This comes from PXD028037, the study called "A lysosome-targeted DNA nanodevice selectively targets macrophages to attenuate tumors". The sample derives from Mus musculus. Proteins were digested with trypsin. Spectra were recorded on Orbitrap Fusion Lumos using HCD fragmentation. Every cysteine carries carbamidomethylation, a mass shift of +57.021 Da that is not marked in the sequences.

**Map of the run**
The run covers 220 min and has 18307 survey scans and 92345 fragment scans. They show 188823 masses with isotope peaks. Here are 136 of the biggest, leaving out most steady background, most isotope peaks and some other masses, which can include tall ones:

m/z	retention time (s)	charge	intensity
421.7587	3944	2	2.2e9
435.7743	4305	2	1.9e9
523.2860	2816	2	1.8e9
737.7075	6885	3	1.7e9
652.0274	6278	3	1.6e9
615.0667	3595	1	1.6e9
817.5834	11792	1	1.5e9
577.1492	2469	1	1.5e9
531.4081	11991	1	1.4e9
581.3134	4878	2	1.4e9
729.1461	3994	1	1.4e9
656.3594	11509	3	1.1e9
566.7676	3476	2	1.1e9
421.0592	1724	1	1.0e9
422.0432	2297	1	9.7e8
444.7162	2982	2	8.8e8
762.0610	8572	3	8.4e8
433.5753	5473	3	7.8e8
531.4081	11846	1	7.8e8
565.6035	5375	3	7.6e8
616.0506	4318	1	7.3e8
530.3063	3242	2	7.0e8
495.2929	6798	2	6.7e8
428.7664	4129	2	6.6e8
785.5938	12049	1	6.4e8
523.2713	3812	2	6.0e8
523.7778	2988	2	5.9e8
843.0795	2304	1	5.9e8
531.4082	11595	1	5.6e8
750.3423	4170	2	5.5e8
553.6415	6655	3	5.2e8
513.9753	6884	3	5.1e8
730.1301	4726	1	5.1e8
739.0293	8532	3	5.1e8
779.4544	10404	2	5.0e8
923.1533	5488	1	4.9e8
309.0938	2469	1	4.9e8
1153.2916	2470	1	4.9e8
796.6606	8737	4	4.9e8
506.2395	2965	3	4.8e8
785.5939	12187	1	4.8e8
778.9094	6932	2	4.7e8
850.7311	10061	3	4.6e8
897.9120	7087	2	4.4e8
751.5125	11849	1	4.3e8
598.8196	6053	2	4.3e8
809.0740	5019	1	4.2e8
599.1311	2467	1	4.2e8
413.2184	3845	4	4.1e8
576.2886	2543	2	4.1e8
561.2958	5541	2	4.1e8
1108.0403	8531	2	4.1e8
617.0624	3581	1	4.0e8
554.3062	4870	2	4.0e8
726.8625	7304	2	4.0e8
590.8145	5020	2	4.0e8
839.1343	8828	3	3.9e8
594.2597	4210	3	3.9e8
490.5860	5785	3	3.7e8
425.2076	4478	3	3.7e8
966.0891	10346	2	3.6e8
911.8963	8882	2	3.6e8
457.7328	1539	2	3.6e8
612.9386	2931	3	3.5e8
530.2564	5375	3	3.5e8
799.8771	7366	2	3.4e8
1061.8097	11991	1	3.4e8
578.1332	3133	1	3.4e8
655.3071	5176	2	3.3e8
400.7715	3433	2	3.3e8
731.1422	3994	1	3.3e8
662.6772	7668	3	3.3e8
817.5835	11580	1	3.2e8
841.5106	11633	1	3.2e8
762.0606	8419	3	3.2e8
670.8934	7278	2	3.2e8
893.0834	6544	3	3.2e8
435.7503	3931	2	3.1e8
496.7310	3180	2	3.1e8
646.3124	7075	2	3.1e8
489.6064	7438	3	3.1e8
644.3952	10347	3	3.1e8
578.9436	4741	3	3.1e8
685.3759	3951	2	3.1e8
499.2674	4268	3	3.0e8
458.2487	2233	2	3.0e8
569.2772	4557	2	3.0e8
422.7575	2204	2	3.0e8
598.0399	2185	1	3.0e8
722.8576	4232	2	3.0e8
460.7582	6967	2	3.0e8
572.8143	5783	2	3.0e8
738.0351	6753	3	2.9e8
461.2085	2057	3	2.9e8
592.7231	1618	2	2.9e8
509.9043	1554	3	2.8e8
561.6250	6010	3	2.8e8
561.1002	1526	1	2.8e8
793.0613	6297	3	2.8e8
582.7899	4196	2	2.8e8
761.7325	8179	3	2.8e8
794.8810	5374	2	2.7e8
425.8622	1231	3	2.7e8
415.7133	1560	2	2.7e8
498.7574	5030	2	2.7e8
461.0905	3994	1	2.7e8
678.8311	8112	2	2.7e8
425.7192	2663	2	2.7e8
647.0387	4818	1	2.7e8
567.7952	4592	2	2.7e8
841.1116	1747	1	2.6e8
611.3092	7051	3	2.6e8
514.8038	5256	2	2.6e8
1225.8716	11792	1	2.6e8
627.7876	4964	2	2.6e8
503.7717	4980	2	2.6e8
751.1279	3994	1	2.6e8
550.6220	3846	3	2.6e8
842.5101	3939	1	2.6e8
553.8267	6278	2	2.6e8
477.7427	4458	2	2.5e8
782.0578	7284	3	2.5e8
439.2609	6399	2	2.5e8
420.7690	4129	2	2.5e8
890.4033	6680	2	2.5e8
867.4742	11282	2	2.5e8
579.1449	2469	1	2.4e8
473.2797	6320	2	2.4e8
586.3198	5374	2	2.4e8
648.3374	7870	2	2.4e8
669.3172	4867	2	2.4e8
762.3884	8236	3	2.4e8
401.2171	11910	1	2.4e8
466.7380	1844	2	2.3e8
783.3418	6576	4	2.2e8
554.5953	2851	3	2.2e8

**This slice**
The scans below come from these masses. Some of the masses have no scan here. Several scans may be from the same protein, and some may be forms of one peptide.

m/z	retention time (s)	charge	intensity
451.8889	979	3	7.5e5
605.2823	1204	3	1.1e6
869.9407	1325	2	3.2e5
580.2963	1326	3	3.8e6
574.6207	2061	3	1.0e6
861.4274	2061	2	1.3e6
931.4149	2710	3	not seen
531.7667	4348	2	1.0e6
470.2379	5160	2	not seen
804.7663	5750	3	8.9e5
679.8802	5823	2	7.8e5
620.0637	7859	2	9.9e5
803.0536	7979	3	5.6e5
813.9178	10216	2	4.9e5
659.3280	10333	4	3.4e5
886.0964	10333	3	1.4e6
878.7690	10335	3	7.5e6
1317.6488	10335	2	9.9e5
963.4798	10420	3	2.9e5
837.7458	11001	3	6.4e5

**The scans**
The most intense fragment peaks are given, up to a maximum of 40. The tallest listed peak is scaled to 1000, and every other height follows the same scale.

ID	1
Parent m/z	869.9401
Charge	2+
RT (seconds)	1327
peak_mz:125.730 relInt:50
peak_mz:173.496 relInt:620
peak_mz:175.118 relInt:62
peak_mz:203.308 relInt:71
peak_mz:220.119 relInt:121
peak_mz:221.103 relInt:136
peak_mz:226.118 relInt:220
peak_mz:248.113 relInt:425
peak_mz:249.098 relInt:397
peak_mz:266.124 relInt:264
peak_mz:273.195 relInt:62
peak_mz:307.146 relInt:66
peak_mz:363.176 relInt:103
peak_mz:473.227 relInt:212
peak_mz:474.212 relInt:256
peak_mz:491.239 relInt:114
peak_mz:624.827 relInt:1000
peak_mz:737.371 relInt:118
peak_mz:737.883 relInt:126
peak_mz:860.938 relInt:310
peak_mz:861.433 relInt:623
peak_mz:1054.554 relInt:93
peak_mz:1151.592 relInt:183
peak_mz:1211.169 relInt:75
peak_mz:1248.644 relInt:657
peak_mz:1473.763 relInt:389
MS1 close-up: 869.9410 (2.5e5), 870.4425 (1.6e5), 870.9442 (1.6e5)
Peaks accounted for:
mz,ion
175.118,y1 +R
1054.554,y9
1151.592,y10 +P
1248.644,y11 +P
624.827,y11^2
1473.763,y13 +PQ
737.371,y13^2
266.124,b2 +QH
363.176,b3 +P
491.239,b4 +Q
248.113,b2-18
249.098,b2-17
473.227,b4-18
474.212,b4-17
860.938,parent-18^2
861.433,parent-17^2
226.118,PQ internal
Top candidate: QHPQPPPAQNQNQVR
Probability correct: 90%
Competing matches: none close

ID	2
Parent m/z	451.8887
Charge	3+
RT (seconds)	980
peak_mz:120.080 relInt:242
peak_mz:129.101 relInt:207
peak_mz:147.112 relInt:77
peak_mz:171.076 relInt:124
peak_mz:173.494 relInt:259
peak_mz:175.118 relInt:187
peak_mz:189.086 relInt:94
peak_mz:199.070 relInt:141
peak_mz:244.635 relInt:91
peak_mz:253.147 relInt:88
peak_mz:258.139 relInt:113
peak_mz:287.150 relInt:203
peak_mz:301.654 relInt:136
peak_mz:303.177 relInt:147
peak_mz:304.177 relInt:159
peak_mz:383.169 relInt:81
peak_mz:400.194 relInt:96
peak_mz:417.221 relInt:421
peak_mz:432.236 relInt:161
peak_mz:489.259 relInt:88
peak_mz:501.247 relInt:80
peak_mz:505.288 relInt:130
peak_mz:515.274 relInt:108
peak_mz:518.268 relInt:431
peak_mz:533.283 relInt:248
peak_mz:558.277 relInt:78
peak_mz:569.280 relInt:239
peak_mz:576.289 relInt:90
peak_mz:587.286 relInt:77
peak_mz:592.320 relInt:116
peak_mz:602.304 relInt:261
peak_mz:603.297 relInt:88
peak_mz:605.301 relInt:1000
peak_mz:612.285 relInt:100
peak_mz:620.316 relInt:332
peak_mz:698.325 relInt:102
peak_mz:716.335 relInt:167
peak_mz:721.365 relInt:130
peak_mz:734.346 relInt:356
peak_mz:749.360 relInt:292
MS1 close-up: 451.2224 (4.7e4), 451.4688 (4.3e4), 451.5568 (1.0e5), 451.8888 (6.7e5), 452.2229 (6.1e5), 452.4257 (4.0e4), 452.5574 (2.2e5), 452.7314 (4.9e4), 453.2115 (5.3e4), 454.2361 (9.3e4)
Peaks accounted for:
mz,ion
175.118,y1 +R
303.177,y2 +Q
417.221,y3 +N
518.268,y4 +T
605.301,y5 +S
734.346,y6 +E
304.177,b2 +FR
432.236,b3 +Q
533.283,b4 +T
620.316,b5 +S
749.360,b6 +E
400.194,y3-17
501.247,y4-17
587.286,y5-18
716.335,y6-18
287.150,b2-17
515.274,b4-18
258.139,b4-18^2
602.304,b5-18
301.654,b5-18^2
505.288,a4
592.320,a5
721.365,a6
171.076,TS-18 internal
189.086,TS internal
120.080,immonium F
Top candidate: FRQTSESTNQR
Probability correct: 99%
Competing matches: none close

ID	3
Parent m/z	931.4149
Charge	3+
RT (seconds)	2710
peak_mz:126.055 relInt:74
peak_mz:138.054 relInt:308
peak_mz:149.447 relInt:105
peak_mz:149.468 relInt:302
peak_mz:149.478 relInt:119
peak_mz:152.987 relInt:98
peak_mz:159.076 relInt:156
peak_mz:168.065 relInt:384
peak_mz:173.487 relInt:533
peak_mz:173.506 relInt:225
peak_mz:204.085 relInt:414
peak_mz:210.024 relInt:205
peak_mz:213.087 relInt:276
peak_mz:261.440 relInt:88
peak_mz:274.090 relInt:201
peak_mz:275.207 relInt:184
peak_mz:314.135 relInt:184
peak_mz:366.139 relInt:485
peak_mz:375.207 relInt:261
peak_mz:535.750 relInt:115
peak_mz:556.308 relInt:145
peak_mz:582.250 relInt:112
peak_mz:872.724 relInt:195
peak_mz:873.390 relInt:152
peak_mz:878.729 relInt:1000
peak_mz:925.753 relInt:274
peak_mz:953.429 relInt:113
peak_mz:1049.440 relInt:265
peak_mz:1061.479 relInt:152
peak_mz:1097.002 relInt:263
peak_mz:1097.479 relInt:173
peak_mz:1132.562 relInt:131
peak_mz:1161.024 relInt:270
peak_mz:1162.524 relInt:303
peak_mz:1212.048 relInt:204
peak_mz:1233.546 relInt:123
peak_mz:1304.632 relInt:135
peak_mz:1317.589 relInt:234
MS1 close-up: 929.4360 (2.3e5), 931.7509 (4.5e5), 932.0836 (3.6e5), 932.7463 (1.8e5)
Peaks accounted for:
mz,ion
275.207,y2 +KK
1049.440,y9
1162.524,y10 +L
1233.546,y11 +A
953.429,y18^2
1061.479,y20^2 +SE
1097.002,y21^2 +A
1161.024,y23^2 +GA
1317.589,y26^2 +PDT
878.729,y26^3
159.076,b2 +GT
582.250,b7-18
925.753,parent-17^3
314.135,TPD internal
Top candidate: GTPDTGAASEEKGDTAAALEDDNEGDKK
Probability correct: 90%
Competing matches: none close

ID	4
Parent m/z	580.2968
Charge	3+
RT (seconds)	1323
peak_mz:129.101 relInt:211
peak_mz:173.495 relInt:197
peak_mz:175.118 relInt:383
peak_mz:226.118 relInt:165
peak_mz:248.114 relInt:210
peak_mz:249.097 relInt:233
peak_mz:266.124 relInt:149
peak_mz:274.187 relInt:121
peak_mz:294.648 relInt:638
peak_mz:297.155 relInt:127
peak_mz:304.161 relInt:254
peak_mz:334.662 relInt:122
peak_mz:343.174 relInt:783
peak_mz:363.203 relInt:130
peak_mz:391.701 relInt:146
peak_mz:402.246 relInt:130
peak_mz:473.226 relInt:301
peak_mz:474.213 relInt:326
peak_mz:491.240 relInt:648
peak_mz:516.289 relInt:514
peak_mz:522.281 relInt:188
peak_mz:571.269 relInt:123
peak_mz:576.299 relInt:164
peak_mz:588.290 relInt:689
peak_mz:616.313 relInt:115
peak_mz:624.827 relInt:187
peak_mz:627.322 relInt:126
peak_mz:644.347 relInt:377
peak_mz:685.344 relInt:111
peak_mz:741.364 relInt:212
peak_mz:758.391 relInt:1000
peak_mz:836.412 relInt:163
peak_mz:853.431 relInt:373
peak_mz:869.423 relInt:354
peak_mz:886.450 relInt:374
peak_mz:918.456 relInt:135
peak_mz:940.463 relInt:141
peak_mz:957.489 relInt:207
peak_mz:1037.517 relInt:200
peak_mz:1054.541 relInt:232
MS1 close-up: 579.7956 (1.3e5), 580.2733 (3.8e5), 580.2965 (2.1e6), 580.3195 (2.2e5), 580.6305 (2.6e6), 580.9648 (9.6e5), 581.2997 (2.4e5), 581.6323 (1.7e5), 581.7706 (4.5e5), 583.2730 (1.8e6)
Same neutral mass as scan 1, in a different charge state and at about the same time. Recurring here: scan 1's b2, b4, y1, y9 and y11^2.
Peaks accounted for:
mz,ion
175.118,y1 +R
274.187,y2 +V
402.246,y3 +Q
516.289,y4 +N
644.347,y5 +Q
758.391,y6 +N
886.450,y7 +Q
957.489,y8 +A
1054.541,y9 +P
576.299,y10^2 +P
624.827,y11^2 +P
266.124,b2 +QH
491.240,b4 +PQ
588.290,b5 +P
294.648,b5^2
685.344,b6 +P
343.174,b6^2
391.701,b7^2 +P
853.431,b8 +A
627.322,y5-17
741.364,y6-17
869.423,y7-17
940.463,y8-17
1037.517,y9-17
616.313,y11-17^2
248.114,b2-18
249.097,b2-17
473.226,b4-18
474.213,b4-17
334.662,b6-17^2
836.412,b8-17
226.118,PQ internal
297.155,PAQ internal
363.203,PPPA internal
Top candidate: QHPQPPPAQNQNQVR
Probability correct: 99%
Competing matches: none close

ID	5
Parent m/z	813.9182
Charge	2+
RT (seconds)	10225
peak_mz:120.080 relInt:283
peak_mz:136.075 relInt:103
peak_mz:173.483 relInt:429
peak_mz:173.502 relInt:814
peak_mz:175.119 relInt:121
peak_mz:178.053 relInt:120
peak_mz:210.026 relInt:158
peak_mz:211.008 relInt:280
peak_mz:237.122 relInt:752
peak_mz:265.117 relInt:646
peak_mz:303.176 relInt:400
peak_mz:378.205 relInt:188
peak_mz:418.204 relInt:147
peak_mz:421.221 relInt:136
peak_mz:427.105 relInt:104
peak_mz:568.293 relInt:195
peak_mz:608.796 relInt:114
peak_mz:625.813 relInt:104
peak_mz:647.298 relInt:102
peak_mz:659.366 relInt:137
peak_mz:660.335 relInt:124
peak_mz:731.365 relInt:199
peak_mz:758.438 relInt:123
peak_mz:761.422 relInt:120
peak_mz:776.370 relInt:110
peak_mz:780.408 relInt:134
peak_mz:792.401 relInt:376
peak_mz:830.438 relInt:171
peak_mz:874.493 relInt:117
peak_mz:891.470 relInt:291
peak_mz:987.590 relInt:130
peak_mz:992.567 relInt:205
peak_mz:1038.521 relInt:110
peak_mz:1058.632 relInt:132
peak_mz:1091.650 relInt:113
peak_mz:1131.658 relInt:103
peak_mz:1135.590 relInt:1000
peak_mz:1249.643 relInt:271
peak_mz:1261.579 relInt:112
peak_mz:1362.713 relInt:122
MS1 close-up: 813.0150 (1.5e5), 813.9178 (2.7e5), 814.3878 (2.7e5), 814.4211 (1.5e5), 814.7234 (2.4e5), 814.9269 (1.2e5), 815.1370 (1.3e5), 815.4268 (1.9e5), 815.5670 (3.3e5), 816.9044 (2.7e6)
Peaks accounted for:
mz,ion
175.119,y1 +R
303.176,y2 +Q
418.204,y3 +D
792.401,y6 +NFL
891.470,y7 +V
1038.521,y8 +F
1135.590,y9 +P
568.293,y9^2
1249.643,y10 +N
1362.713,y11 +I
265.117,b2 +TY
378.205,b3 +I
660.335,y5-18
237.122,a2
120.080,immonium F
136.075,immonium Y
Top candidate: TYINPFVNFLDQR
Probability correct: 99%
Competing matches: none close

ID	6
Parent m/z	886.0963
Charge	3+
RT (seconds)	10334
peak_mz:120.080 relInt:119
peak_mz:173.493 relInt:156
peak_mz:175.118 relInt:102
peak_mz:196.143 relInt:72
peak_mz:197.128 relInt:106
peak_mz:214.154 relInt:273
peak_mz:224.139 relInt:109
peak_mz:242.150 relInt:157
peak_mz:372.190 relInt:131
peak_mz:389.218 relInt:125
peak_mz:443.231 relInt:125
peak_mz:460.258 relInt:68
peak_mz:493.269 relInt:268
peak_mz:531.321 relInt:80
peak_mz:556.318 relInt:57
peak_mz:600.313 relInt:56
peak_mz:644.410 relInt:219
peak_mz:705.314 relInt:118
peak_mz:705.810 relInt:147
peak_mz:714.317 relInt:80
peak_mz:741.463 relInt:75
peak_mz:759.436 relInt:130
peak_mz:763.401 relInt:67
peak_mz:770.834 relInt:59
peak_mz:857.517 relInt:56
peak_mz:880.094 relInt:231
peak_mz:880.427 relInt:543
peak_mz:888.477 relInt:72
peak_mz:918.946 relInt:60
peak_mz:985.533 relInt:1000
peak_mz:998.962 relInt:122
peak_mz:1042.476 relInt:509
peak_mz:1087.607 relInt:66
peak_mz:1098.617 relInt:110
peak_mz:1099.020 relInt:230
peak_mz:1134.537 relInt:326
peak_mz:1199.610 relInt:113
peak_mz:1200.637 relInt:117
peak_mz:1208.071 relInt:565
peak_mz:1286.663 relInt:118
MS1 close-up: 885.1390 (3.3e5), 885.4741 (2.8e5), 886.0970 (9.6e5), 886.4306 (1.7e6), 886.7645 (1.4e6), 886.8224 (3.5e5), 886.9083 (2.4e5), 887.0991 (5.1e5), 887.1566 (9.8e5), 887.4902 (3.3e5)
Peaks accounted for:
mz,ion
175.118,y1 +R
531.321,y5
644.410,y6 +L
759.436,y7 +D
888.477,y8 +E
985.533,y9 +P
493.269,y9^2
1098.617,y10 +L
1286.663,y12 +GM
918.946,y17^2
998.962,y18^2 +C
1042.476,y19^2 +S
1099.020,y20^2 +L
1134.537,y21^2 +A
1208.071,y22^2 +F
242.150,b2 +QL
389.218,b3 +F
460.258,b4 +A
763.401,y14-18^2
224.139,b2-18
372.190,b3-17
443.231,b4-17
556.318,b5-17
214.154,a2
880.094,parent-18^3
880.427,parent-17^3
120.080,immonium F
Top candidate: QLFALSCAAEEQGMLPEDLSGVIR with a sodium ion in place of a proton (+21.982 Da); the site is not settled
Probability correct: 90%
Competing matches: none close

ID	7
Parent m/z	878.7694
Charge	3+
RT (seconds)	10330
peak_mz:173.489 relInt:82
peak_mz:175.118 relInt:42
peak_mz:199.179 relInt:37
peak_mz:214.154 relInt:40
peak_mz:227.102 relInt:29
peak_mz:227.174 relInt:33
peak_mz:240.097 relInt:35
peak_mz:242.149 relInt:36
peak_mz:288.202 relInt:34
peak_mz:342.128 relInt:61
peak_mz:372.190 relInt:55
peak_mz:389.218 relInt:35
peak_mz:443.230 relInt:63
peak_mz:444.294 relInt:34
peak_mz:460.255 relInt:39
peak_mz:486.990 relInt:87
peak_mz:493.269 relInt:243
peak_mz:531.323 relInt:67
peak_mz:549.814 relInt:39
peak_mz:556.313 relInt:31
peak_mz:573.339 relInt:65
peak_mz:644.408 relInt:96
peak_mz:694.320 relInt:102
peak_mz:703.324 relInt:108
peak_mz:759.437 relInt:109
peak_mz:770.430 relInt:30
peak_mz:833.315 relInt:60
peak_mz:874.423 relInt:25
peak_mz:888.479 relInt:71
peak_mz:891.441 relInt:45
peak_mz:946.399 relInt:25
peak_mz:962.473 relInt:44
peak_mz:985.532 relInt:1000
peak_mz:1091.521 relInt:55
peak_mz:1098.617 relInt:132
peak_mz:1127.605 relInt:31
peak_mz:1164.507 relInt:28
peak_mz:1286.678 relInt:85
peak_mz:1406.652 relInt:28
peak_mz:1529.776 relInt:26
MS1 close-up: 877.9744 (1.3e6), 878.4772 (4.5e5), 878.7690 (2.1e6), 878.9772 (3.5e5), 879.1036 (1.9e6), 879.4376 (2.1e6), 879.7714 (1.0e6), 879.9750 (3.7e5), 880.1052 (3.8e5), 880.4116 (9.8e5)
Compared with scan 6, the neutral mass is about 21.98 Da lighter. Shared peaks include scan 6's y5, y6, y7, y8, y9, y9^2, y10 and y12.
Peaks accounted for:
mz,ion
175.118,y1 +R
288.202,y2 +I
444.294,y4 +GV
531.323,y5 +S
644.408,y6 +L
759.437,y7 +D
888.479,y8 +E
985.532,y9 +P
493.269,y9^2
1098.617,y10 +L
549.814,y10^2
1286.678,y12 +GM
242.149,b2 +QL
389.218,b3 +F
460.255,b4 +A
573.339,b5 +L
891.441,b8 +SCA
962.473,b9 +A
1091.521,b10 +E
372.190,b3-17
443.230,b4-17
556.313,b5-17
874.423,b8-17
214.154,a2
227.102,PE internal
342.128,PED internal
Top candidate: QLFALSCAAEEQGMLPEDLSGVIR
Probability correct: 99%
Competing matches: none close

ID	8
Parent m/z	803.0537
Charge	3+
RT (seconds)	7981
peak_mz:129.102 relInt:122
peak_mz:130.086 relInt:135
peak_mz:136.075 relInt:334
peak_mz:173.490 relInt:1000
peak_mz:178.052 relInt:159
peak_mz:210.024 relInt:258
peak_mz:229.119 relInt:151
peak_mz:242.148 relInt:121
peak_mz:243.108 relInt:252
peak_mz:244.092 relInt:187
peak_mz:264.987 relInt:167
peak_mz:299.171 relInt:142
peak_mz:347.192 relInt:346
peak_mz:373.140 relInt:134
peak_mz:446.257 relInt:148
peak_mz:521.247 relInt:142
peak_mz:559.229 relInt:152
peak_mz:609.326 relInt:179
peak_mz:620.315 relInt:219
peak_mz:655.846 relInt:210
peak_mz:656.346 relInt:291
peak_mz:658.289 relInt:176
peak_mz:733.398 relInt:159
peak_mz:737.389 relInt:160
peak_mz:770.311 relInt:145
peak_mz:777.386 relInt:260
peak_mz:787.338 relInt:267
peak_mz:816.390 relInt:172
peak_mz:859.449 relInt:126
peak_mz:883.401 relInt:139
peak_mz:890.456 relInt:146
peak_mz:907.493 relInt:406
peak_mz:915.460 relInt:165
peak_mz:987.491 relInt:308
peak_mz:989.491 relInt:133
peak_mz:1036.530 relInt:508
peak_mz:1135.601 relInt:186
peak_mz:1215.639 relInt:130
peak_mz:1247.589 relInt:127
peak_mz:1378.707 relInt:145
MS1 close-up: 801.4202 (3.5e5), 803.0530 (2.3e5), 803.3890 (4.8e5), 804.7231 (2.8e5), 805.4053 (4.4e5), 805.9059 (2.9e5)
Peaks accounted for:
mz,ion
347.192,y3 +AEK
446.257,y4 +V
609.326,y5 +Y
737.389,y6 +Q
907.493,y8 +GL
1036.530,y9 +E
1135.601,y10 +V
1378.707,y12 +DQ
243.108,b2 +NQ
559.229,b5 +MGQ
658.289,b6 +V
787.338,b7 +E
129.102,y1-18
130.086,y1-17
890.456,y8-17
770.311,b7-17
883.401,b8-17
229.119,VE internal
242.148,LQ internal
244.092,DQ internal
299.171,GLQ internal
136.075,immonium Y
Top candidate: NQMGQVEIEDQVEGLQYVAEK
Probability correct: 99%
Competing matches: none close

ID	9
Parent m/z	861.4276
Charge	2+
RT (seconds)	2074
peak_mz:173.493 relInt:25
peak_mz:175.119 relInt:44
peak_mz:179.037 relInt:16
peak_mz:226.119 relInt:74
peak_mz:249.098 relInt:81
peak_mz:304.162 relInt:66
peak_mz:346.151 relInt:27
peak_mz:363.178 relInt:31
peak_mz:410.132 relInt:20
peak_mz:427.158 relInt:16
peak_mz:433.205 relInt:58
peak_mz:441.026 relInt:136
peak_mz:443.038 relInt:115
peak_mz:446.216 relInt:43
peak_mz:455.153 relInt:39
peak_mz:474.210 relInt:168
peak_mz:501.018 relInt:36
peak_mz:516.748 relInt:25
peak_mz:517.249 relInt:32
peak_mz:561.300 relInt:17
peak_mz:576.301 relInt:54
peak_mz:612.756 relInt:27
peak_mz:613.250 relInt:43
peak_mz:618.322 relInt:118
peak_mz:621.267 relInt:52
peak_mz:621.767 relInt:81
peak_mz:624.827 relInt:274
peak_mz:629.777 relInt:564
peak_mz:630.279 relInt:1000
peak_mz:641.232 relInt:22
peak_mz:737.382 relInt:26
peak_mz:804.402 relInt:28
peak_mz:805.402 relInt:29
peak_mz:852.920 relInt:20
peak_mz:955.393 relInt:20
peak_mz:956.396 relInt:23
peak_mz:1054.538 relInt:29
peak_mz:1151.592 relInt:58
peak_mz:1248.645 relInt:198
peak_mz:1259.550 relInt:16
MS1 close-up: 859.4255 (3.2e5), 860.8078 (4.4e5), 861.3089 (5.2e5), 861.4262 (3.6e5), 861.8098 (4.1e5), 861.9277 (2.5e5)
Relative to scan 1, the neutral mass is about 17.03 Da lighter. The peaks in common include scan 1's y1, y9, y10, y11, y11^2 and y13^2. Moved by the same mass: scan 1's b2 to 249.098, b3 to 346.151, b4 to 474.210.
Peaks accounted for:
mz,ion
175.119,y1 +R
1054.538,y9
1151.592,y10 +P
576.301,y10^2
1248.645,y11 +P
624.827,y11^2
737.382,y13^2 +PQ
249.098,b2 +[Gln->pyro-Glu]-QH
346.151,b3 +P
474.210,b4 +Q
446.216,a4
852.920,parent-17^2
363.178,HPQ internal
Top candidate: [Gln->pyro-Glu]-QHPQPPPAQNQNQVR
Probability correct: 90%
Competing matches: none close

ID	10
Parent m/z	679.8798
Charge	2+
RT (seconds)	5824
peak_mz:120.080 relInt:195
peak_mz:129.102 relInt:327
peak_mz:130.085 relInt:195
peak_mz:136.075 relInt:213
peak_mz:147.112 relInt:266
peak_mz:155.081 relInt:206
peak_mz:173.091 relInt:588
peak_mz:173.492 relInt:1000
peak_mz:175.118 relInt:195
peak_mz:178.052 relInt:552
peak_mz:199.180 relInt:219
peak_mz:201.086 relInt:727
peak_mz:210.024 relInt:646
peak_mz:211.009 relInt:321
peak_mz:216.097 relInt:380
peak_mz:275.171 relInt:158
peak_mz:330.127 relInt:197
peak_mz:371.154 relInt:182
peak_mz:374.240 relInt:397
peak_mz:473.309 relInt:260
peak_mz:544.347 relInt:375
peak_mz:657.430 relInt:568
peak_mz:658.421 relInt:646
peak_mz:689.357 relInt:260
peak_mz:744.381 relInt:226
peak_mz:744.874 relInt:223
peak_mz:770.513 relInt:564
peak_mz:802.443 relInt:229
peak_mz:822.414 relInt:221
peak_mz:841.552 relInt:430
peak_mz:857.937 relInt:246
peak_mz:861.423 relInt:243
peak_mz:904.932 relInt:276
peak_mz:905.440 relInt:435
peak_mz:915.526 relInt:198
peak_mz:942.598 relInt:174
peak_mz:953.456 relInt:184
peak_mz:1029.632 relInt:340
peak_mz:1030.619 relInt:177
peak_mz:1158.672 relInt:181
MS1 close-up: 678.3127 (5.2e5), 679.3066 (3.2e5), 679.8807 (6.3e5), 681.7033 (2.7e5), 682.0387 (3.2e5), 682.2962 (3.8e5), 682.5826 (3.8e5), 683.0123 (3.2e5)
Peaks accounted for:
mz,ion
147.112,y1 +K
275.171,y2 +Q
374.240,y3 +V
473.309,y4 +V
544.347,y5 +A
657.430,y6 +I
770.513,y7 +I
841.552,y8 +A
942.598,y9 +T
1029.632,y10 +S
1158.672,y11 +E
201.086,b2 +AE
330.127,b3 +E
129.102,y1-18
130.085,y1-17
173.091,a2
Top candidate: AEESTAIIAVVQK
Probability correct: 99%
Competing matches: none close

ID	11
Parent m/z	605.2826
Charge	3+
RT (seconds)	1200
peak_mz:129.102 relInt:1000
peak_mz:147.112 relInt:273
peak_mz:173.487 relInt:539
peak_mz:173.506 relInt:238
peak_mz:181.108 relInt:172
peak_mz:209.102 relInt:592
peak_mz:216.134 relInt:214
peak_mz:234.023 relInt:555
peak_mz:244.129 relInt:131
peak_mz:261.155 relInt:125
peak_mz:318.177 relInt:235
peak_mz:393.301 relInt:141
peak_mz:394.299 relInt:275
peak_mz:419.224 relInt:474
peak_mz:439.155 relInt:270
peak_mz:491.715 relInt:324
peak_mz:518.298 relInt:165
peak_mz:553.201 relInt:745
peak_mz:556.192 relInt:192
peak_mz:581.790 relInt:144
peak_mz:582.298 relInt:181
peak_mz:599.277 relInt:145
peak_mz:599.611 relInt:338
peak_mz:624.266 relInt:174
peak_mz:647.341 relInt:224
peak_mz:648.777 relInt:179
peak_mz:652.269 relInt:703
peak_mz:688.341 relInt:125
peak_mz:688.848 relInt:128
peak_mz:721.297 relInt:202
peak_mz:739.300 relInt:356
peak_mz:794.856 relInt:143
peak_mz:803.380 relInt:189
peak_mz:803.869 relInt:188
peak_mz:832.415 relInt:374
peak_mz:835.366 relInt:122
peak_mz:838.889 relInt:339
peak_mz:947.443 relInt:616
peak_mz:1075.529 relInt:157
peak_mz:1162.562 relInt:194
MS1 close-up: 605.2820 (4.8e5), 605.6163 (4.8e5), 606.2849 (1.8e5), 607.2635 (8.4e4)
Peaks accounted for:
mz,ion
147.112,y1 +K
261.155,y2 +N
318.177,y3 +G
419.224,y4 +T
518.298,y5 +V
647.341,y6 +E
832.415,y8 +GQ
947.443,y9 +D
1075.529,y10 +K
1162.562,y11 +S
581.790,y11^2
688.341,y13^2 +NV
803.380,y15^2 +DD
838.889,y16^2 +A
209.102,b2 +HA
439.155,b4 +DD
553.201,b5 +N
652.269,b6 +V
739.300,b7 +S
491.715,b9^2 +KD
648.777,b12^2 +GQE
129.102,y1-18
244.129,y2-17
794.856,y15-17^2
721.297,b7-18
181.108,a2
599.277,parent-18^3
599.611,parent-17^3
216.134,SK internal
688.848,y13^2 isotope
Top candidate: HADDNVSKDGQEVTGNK
Probability correct: 99%
Competing matches: none close

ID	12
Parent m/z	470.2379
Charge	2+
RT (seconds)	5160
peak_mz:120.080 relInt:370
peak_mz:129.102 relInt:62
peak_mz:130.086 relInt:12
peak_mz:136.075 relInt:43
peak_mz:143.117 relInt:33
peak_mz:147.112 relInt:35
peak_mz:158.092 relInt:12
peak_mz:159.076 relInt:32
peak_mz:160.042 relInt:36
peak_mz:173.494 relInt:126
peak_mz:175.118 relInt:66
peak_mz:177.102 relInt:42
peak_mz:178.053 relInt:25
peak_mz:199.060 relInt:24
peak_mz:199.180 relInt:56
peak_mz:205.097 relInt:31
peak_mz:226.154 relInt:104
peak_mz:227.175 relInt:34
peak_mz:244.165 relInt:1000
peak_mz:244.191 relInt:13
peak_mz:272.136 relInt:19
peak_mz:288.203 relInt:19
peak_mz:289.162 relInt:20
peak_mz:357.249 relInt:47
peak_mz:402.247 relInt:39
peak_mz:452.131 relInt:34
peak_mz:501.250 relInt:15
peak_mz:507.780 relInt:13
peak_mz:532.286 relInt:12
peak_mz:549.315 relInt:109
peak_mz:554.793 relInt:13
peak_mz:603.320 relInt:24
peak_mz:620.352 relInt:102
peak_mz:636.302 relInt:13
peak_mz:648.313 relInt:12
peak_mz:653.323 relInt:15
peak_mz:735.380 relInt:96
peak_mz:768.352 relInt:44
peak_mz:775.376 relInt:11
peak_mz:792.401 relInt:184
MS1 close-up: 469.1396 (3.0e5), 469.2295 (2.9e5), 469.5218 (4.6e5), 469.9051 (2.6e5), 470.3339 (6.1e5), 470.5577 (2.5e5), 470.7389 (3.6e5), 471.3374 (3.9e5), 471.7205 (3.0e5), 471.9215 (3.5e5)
Peaks accounted for:
mz,ion
175.118,y1 +R
289.162,y2 +N
402.247,y3 +L
549.315,y4 +F
620.352,y5 +A
735.380,y6 +N[Deamidated]
792.401,y7 +G
205.097,b2 +FG
158.092,y1-17
272.136,y2-17
532.286,y4-17
603.320,y5-17
775.376,y7-17
177.102,a2
120.080,immonium F
Top candidate: FGN[Deamidated]AFLNR
Probability correct: 99%
Competing matches: none close

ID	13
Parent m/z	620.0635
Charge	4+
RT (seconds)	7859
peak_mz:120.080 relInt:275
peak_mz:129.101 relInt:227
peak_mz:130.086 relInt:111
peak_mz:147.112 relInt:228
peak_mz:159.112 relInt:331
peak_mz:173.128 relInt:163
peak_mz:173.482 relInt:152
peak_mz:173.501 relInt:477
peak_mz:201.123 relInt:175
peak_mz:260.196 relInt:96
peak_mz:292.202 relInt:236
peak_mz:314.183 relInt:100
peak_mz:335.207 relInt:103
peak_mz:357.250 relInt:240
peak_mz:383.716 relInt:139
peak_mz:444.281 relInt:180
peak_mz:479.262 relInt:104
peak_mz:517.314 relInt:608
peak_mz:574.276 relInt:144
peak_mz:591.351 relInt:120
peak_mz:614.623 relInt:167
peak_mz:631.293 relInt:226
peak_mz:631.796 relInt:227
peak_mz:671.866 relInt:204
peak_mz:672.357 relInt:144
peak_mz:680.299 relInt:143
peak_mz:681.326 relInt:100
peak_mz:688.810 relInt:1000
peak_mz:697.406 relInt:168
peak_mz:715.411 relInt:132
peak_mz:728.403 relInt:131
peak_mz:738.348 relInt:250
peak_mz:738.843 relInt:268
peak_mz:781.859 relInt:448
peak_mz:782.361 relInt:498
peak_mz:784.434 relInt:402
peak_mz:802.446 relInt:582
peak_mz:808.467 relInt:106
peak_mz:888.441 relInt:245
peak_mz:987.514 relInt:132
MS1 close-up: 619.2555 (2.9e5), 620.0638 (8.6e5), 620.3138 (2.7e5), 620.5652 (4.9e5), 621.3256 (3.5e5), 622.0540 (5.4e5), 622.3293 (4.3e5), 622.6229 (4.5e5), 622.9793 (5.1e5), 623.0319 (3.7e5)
Peaks accounted for:
mz,ion
147.112,y1 +K
260.196,y2 +L
357.250,y3 +P
444.281,y4 +S
591.351,y5 +F
728.403,y6 +H
888.441,y7 +C
987.514,y8 +V
574.276,y9^2 +C
631.293,y10^2 +N
688.810,y11^2 +N[Deamidated]
738.348,y12^2 +V
781.859,y13^2 +S
517.314,b5
715.411,b7 +PT
802.446,b8 +S
129.101,y1-18
130.086,y1-17
680.299,y11-17^2
697.406,b7-18
784.434,b8-18
173.128,SI-28 internal
201.123,SI internal
120.080,immonium F
631.796,y10^2 isotope
782.361,y13^2 isotope
Top candidate: KGIAFPTSISVN[Deamidated]NCVCHFSPLK
Probability correct: 80%
Competing matches: KGIAFPTSISVNN[Deamidated]CVCHFSPLK (20%)
Positional isomers that this scan does not fully resolve.

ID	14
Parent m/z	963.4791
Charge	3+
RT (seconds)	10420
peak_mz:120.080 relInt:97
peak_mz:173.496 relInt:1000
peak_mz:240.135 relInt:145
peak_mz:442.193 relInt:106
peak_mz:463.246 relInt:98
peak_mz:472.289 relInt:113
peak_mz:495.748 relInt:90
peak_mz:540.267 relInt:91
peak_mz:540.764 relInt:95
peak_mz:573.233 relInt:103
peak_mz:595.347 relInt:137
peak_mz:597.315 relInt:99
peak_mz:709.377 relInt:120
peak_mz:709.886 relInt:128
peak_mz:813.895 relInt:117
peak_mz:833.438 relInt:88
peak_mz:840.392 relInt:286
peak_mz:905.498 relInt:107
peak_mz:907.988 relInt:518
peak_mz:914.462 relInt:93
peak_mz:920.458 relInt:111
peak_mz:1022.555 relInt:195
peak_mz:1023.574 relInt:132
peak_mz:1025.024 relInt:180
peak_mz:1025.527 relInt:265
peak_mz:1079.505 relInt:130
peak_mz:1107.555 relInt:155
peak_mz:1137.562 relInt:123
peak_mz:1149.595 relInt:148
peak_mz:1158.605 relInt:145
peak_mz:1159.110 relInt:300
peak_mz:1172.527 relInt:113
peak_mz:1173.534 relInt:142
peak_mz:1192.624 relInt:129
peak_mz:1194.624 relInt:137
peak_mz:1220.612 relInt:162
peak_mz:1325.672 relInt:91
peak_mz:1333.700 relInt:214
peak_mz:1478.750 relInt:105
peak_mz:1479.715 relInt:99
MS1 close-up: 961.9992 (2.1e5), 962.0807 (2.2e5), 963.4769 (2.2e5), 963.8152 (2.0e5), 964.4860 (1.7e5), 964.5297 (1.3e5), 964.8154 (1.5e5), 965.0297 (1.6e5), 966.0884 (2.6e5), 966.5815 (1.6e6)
Peaks accounted for:
mz,ion
463.246,y3 +CRK
905.498,y7
1107.555,y9 +SD
1478.750,y13
1025.024,y19^2
1158.605,y22^2 +PGI
573.233,b6
840.392,b9 +PGI
1079.505,b12 +PAA
1192.624,b13 +L
1149.595,y22-18^2
240.135,PAA internal
442.193,PGTDA internal
120.080,immonium F
1025.527,y19^2 isotope
1159.110,y22^2 isotope
Top candidate: MPGTDAPGIPAALAFGSQVSDTLLDCRK
Probability correct: 90%
Competing matches: none close

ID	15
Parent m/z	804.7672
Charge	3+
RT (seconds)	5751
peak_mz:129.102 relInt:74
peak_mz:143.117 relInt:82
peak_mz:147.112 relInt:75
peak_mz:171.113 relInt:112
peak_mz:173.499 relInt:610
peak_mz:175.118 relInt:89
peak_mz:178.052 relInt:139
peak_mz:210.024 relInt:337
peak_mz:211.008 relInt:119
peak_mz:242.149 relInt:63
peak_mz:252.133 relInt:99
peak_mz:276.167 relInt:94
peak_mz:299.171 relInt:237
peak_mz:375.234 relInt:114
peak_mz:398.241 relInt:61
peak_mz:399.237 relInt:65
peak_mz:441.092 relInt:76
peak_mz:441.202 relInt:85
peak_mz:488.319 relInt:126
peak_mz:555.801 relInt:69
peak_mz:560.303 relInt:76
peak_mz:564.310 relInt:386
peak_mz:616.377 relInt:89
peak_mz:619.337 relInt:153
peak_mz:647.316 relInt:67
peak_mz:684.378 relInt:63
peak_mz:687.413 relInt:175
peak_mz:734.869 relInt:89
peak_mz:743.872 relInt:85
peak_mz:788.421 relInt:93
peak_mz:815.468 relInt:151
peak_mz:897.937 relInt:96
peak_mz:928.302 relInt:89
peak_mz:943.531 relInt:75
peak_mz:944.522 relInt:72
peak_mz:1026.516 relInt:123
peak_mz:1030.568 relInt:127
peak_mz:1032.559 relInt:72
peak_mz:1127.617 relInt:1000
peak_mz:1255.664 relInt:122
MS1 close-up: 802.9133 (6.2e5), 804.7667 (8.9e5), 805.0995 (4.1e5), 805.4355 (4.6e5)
Peaks accounted for:
mz,ion
175.118,y1 +R
276.167,y2 +T
375.234,y3 +V
488.319,y4 +I
616.377,y5 +Q
687.413,y6 +A
815.468,y7 +Q
943.531,y8 +Q
1030.568,y9 +S
1127.617,y10 +P
564.310,y10^2
1255.664,y11 +Q
171.113,b2 +GL
299.171,b3 +Q
398.241,b4 +V
399.237,y7-18^2
555.801,y10-17^2
619.337,y11-18^2
1026.516,b11-18
143.117,a2
242.149,LQ internal
Top candidate: GLQVGQTSTATIQPSQQAQIVTR
Probability correct: 99%
Competing matches: none close

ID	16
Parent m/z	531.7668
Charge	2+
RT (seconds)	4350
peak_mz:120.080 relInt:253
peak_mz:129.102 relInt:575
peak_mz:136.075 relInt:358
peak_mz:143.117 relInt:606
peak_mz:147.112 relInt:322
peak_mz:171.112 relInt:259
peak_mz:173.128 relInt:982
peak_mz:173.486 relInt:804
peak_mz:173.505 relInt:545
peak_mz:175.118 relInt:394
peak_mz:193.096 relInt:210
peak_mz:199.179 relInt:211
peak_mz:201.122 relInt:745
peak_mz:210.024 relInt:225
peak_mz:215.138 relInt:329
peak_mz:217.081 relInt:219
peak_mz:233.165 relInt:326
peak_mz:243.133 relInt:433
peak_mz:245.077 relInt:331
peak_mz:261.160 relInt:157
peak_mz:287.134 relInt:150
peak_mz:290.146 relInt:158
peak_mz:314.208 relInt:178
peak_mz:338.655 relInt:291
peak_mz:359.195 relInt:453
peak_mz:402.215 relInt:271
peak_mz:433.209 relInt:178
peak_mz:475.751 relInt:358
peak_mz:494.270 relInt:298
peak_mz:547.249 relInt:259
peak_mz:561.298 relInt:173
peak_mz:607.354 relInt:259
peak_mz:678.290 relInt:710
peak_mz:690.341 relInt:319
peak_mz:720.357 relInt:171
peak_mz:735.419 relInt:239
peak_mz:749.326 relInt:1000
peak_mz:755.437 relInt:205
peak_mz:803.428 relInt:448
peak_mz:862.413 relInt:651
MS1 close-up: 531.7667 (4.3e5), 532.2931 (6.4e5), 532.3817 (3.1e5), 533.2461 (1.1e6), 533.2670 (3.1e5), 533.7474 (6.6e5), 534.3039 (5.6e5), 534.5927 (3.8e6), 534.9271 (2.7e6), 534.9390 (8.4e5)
Peaks accounted for:
mz,ion
175.118,y1 +R
290.146,y2 +D
547.249,y4 +QE
678.290,y5 +M
749.326,y6 +A
862.413,y7 +L
201.122,b2 +SL
314.208,b3 +L
173.128,a2
Top candidate: SLLAMQEDR
Probability correct: 99%
Competing matches: none close

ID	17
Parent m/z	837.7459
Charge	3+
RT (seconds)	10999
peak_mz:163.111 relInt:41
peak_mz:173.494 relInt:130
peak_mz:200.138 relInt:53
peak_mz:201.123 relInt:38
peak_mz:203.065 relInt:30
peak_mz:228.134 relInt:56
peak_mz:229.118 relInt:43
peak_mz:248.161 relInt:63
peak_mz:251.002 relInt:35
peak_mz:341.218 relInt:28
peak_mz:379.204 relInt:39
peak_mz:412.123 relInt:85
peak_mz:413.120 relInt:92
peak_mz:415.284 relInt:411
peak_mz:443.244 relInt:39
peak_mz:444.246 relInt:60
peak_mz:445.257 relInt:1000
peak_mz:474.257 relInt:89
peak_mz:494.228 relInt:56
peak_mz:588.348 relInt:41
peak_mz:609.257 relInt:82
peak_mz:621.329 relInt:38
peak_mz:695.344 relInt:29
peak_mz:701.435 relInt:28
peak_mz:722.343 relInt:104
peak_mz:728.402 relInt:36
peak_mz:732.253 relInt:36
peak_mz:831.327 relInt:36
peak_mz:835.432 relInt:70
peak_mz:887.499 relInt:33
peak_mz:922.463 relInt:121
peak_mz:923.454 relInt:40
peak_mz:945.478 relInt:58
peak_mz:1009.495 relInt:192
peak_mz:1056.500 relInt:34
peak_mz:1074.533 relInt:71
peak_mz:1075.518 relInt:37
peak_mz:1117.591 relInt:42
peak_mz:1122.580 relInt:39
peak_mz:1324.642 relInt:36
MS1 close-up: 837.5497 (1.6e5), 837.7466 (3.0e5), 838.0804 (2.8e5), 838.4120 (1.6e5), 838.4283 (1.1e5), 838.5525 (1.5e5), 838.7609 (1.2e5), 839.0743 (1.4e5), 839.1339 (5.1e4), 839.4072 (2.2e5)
Peaks accounted for:
mz,ion
248.161,y2 +TK
379.204,y3 +M
494.228,y4 +D
609.257,y5 +D
722.343,y6 +L
835.432,y7 +L
922.463,y8 +S
1009.495,y9 +S
1122.580,y10 +L
1324.642,y12 +DS
945.478,b8
1074.533,b9 +E
695.344,b12^2 +IDS
1056.500,b9-18
Top candidate: EKVCSIDLEIDSLSSLLDDMTK
Probability correct: 99%
Competing matches: none close
Likely co-fragmented peptide: QSGVDDMVLLPQITEDAIVSNLR (3+), giving y5 588.348, y6 701.435, y8 887.499, y10 1117.591

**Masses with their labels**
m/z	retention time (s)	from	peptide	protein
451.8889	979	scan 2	FRQTSESTNQR	Tmed9
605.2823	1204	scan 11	HADDNVSKDGQEVTGNK	Arhgap6
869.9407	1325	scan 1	QHPQPPPAQNQNQVR	Zyx
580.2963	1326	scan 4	QHPQPPPAQNQNQVR	Zyx
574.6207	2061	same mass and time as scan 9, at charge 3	[Gln->pyro-Glu]-QHPQPPPAQNQNQVR	Zyx
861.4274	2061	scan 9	[Gln->pyro-Glu]-QHPQPPPAQNQNQVR	Zyx
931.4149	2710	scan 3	GTPDTGAASEEKGDTAAALEDDNEGDKK	Eif5b
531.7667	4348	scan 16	SLLAMQEDR	Arhgap6
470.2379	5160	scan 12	FGN[Deamidated]AFLNR	Ehd1 (or a close relative)
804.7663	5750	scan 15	GLQVGQTSTATIQPSQQAQIVTR	Tox4
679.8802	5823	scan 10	AEESTAIIAVVQK	Arhgap6
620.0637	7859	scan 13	KGIAFPTSISVN[Deamidated]NCVCHFSPLK (site uncertain)	Pa2g4
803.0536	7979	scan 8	NQMGQVEIEDQVEGLQYVAEK	Dpp9
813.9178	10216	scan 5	TYINPFVNFLDQR	Sec24a
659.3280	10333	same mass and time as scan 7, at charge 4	QLFALSCAAEEQGMLPEDLSGVIR	Gnai2
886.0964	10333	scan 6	QLFALSCAAEEQGMLPEDLSGVIR and a sodium ion in place of a proton (+21.982 Da), position not fixed by the fragments	Gnai2
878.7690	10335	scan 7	QLFALSCAAEEQGMLPEDLSGVIR	Gnai2
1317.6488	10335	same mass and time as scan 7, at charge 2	QLFALSCAAEEQGMLPEDLSGVIR	Gnai2
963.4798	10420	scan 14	MPGTDAPGIPAALAFGSQVSDTLLDCRK	Dctn1
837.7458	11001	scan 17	EKVCSIDLEIDSLSSLLDDMTK	Zyx

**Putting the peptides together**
- Scans 1, 4, 9 and 17: 2 peptides of Zyxin (Zyx, Q62523). These scans cover residues 140-161 and 321-335 of its 564 residues.
- Scans 10, 11 and 16: 3 peptides of Rho GTPase-activating protein 6 (Arhgap6, O54834). These scans cover residues 534-550, 583-595 and 682-690 of its 987 residues.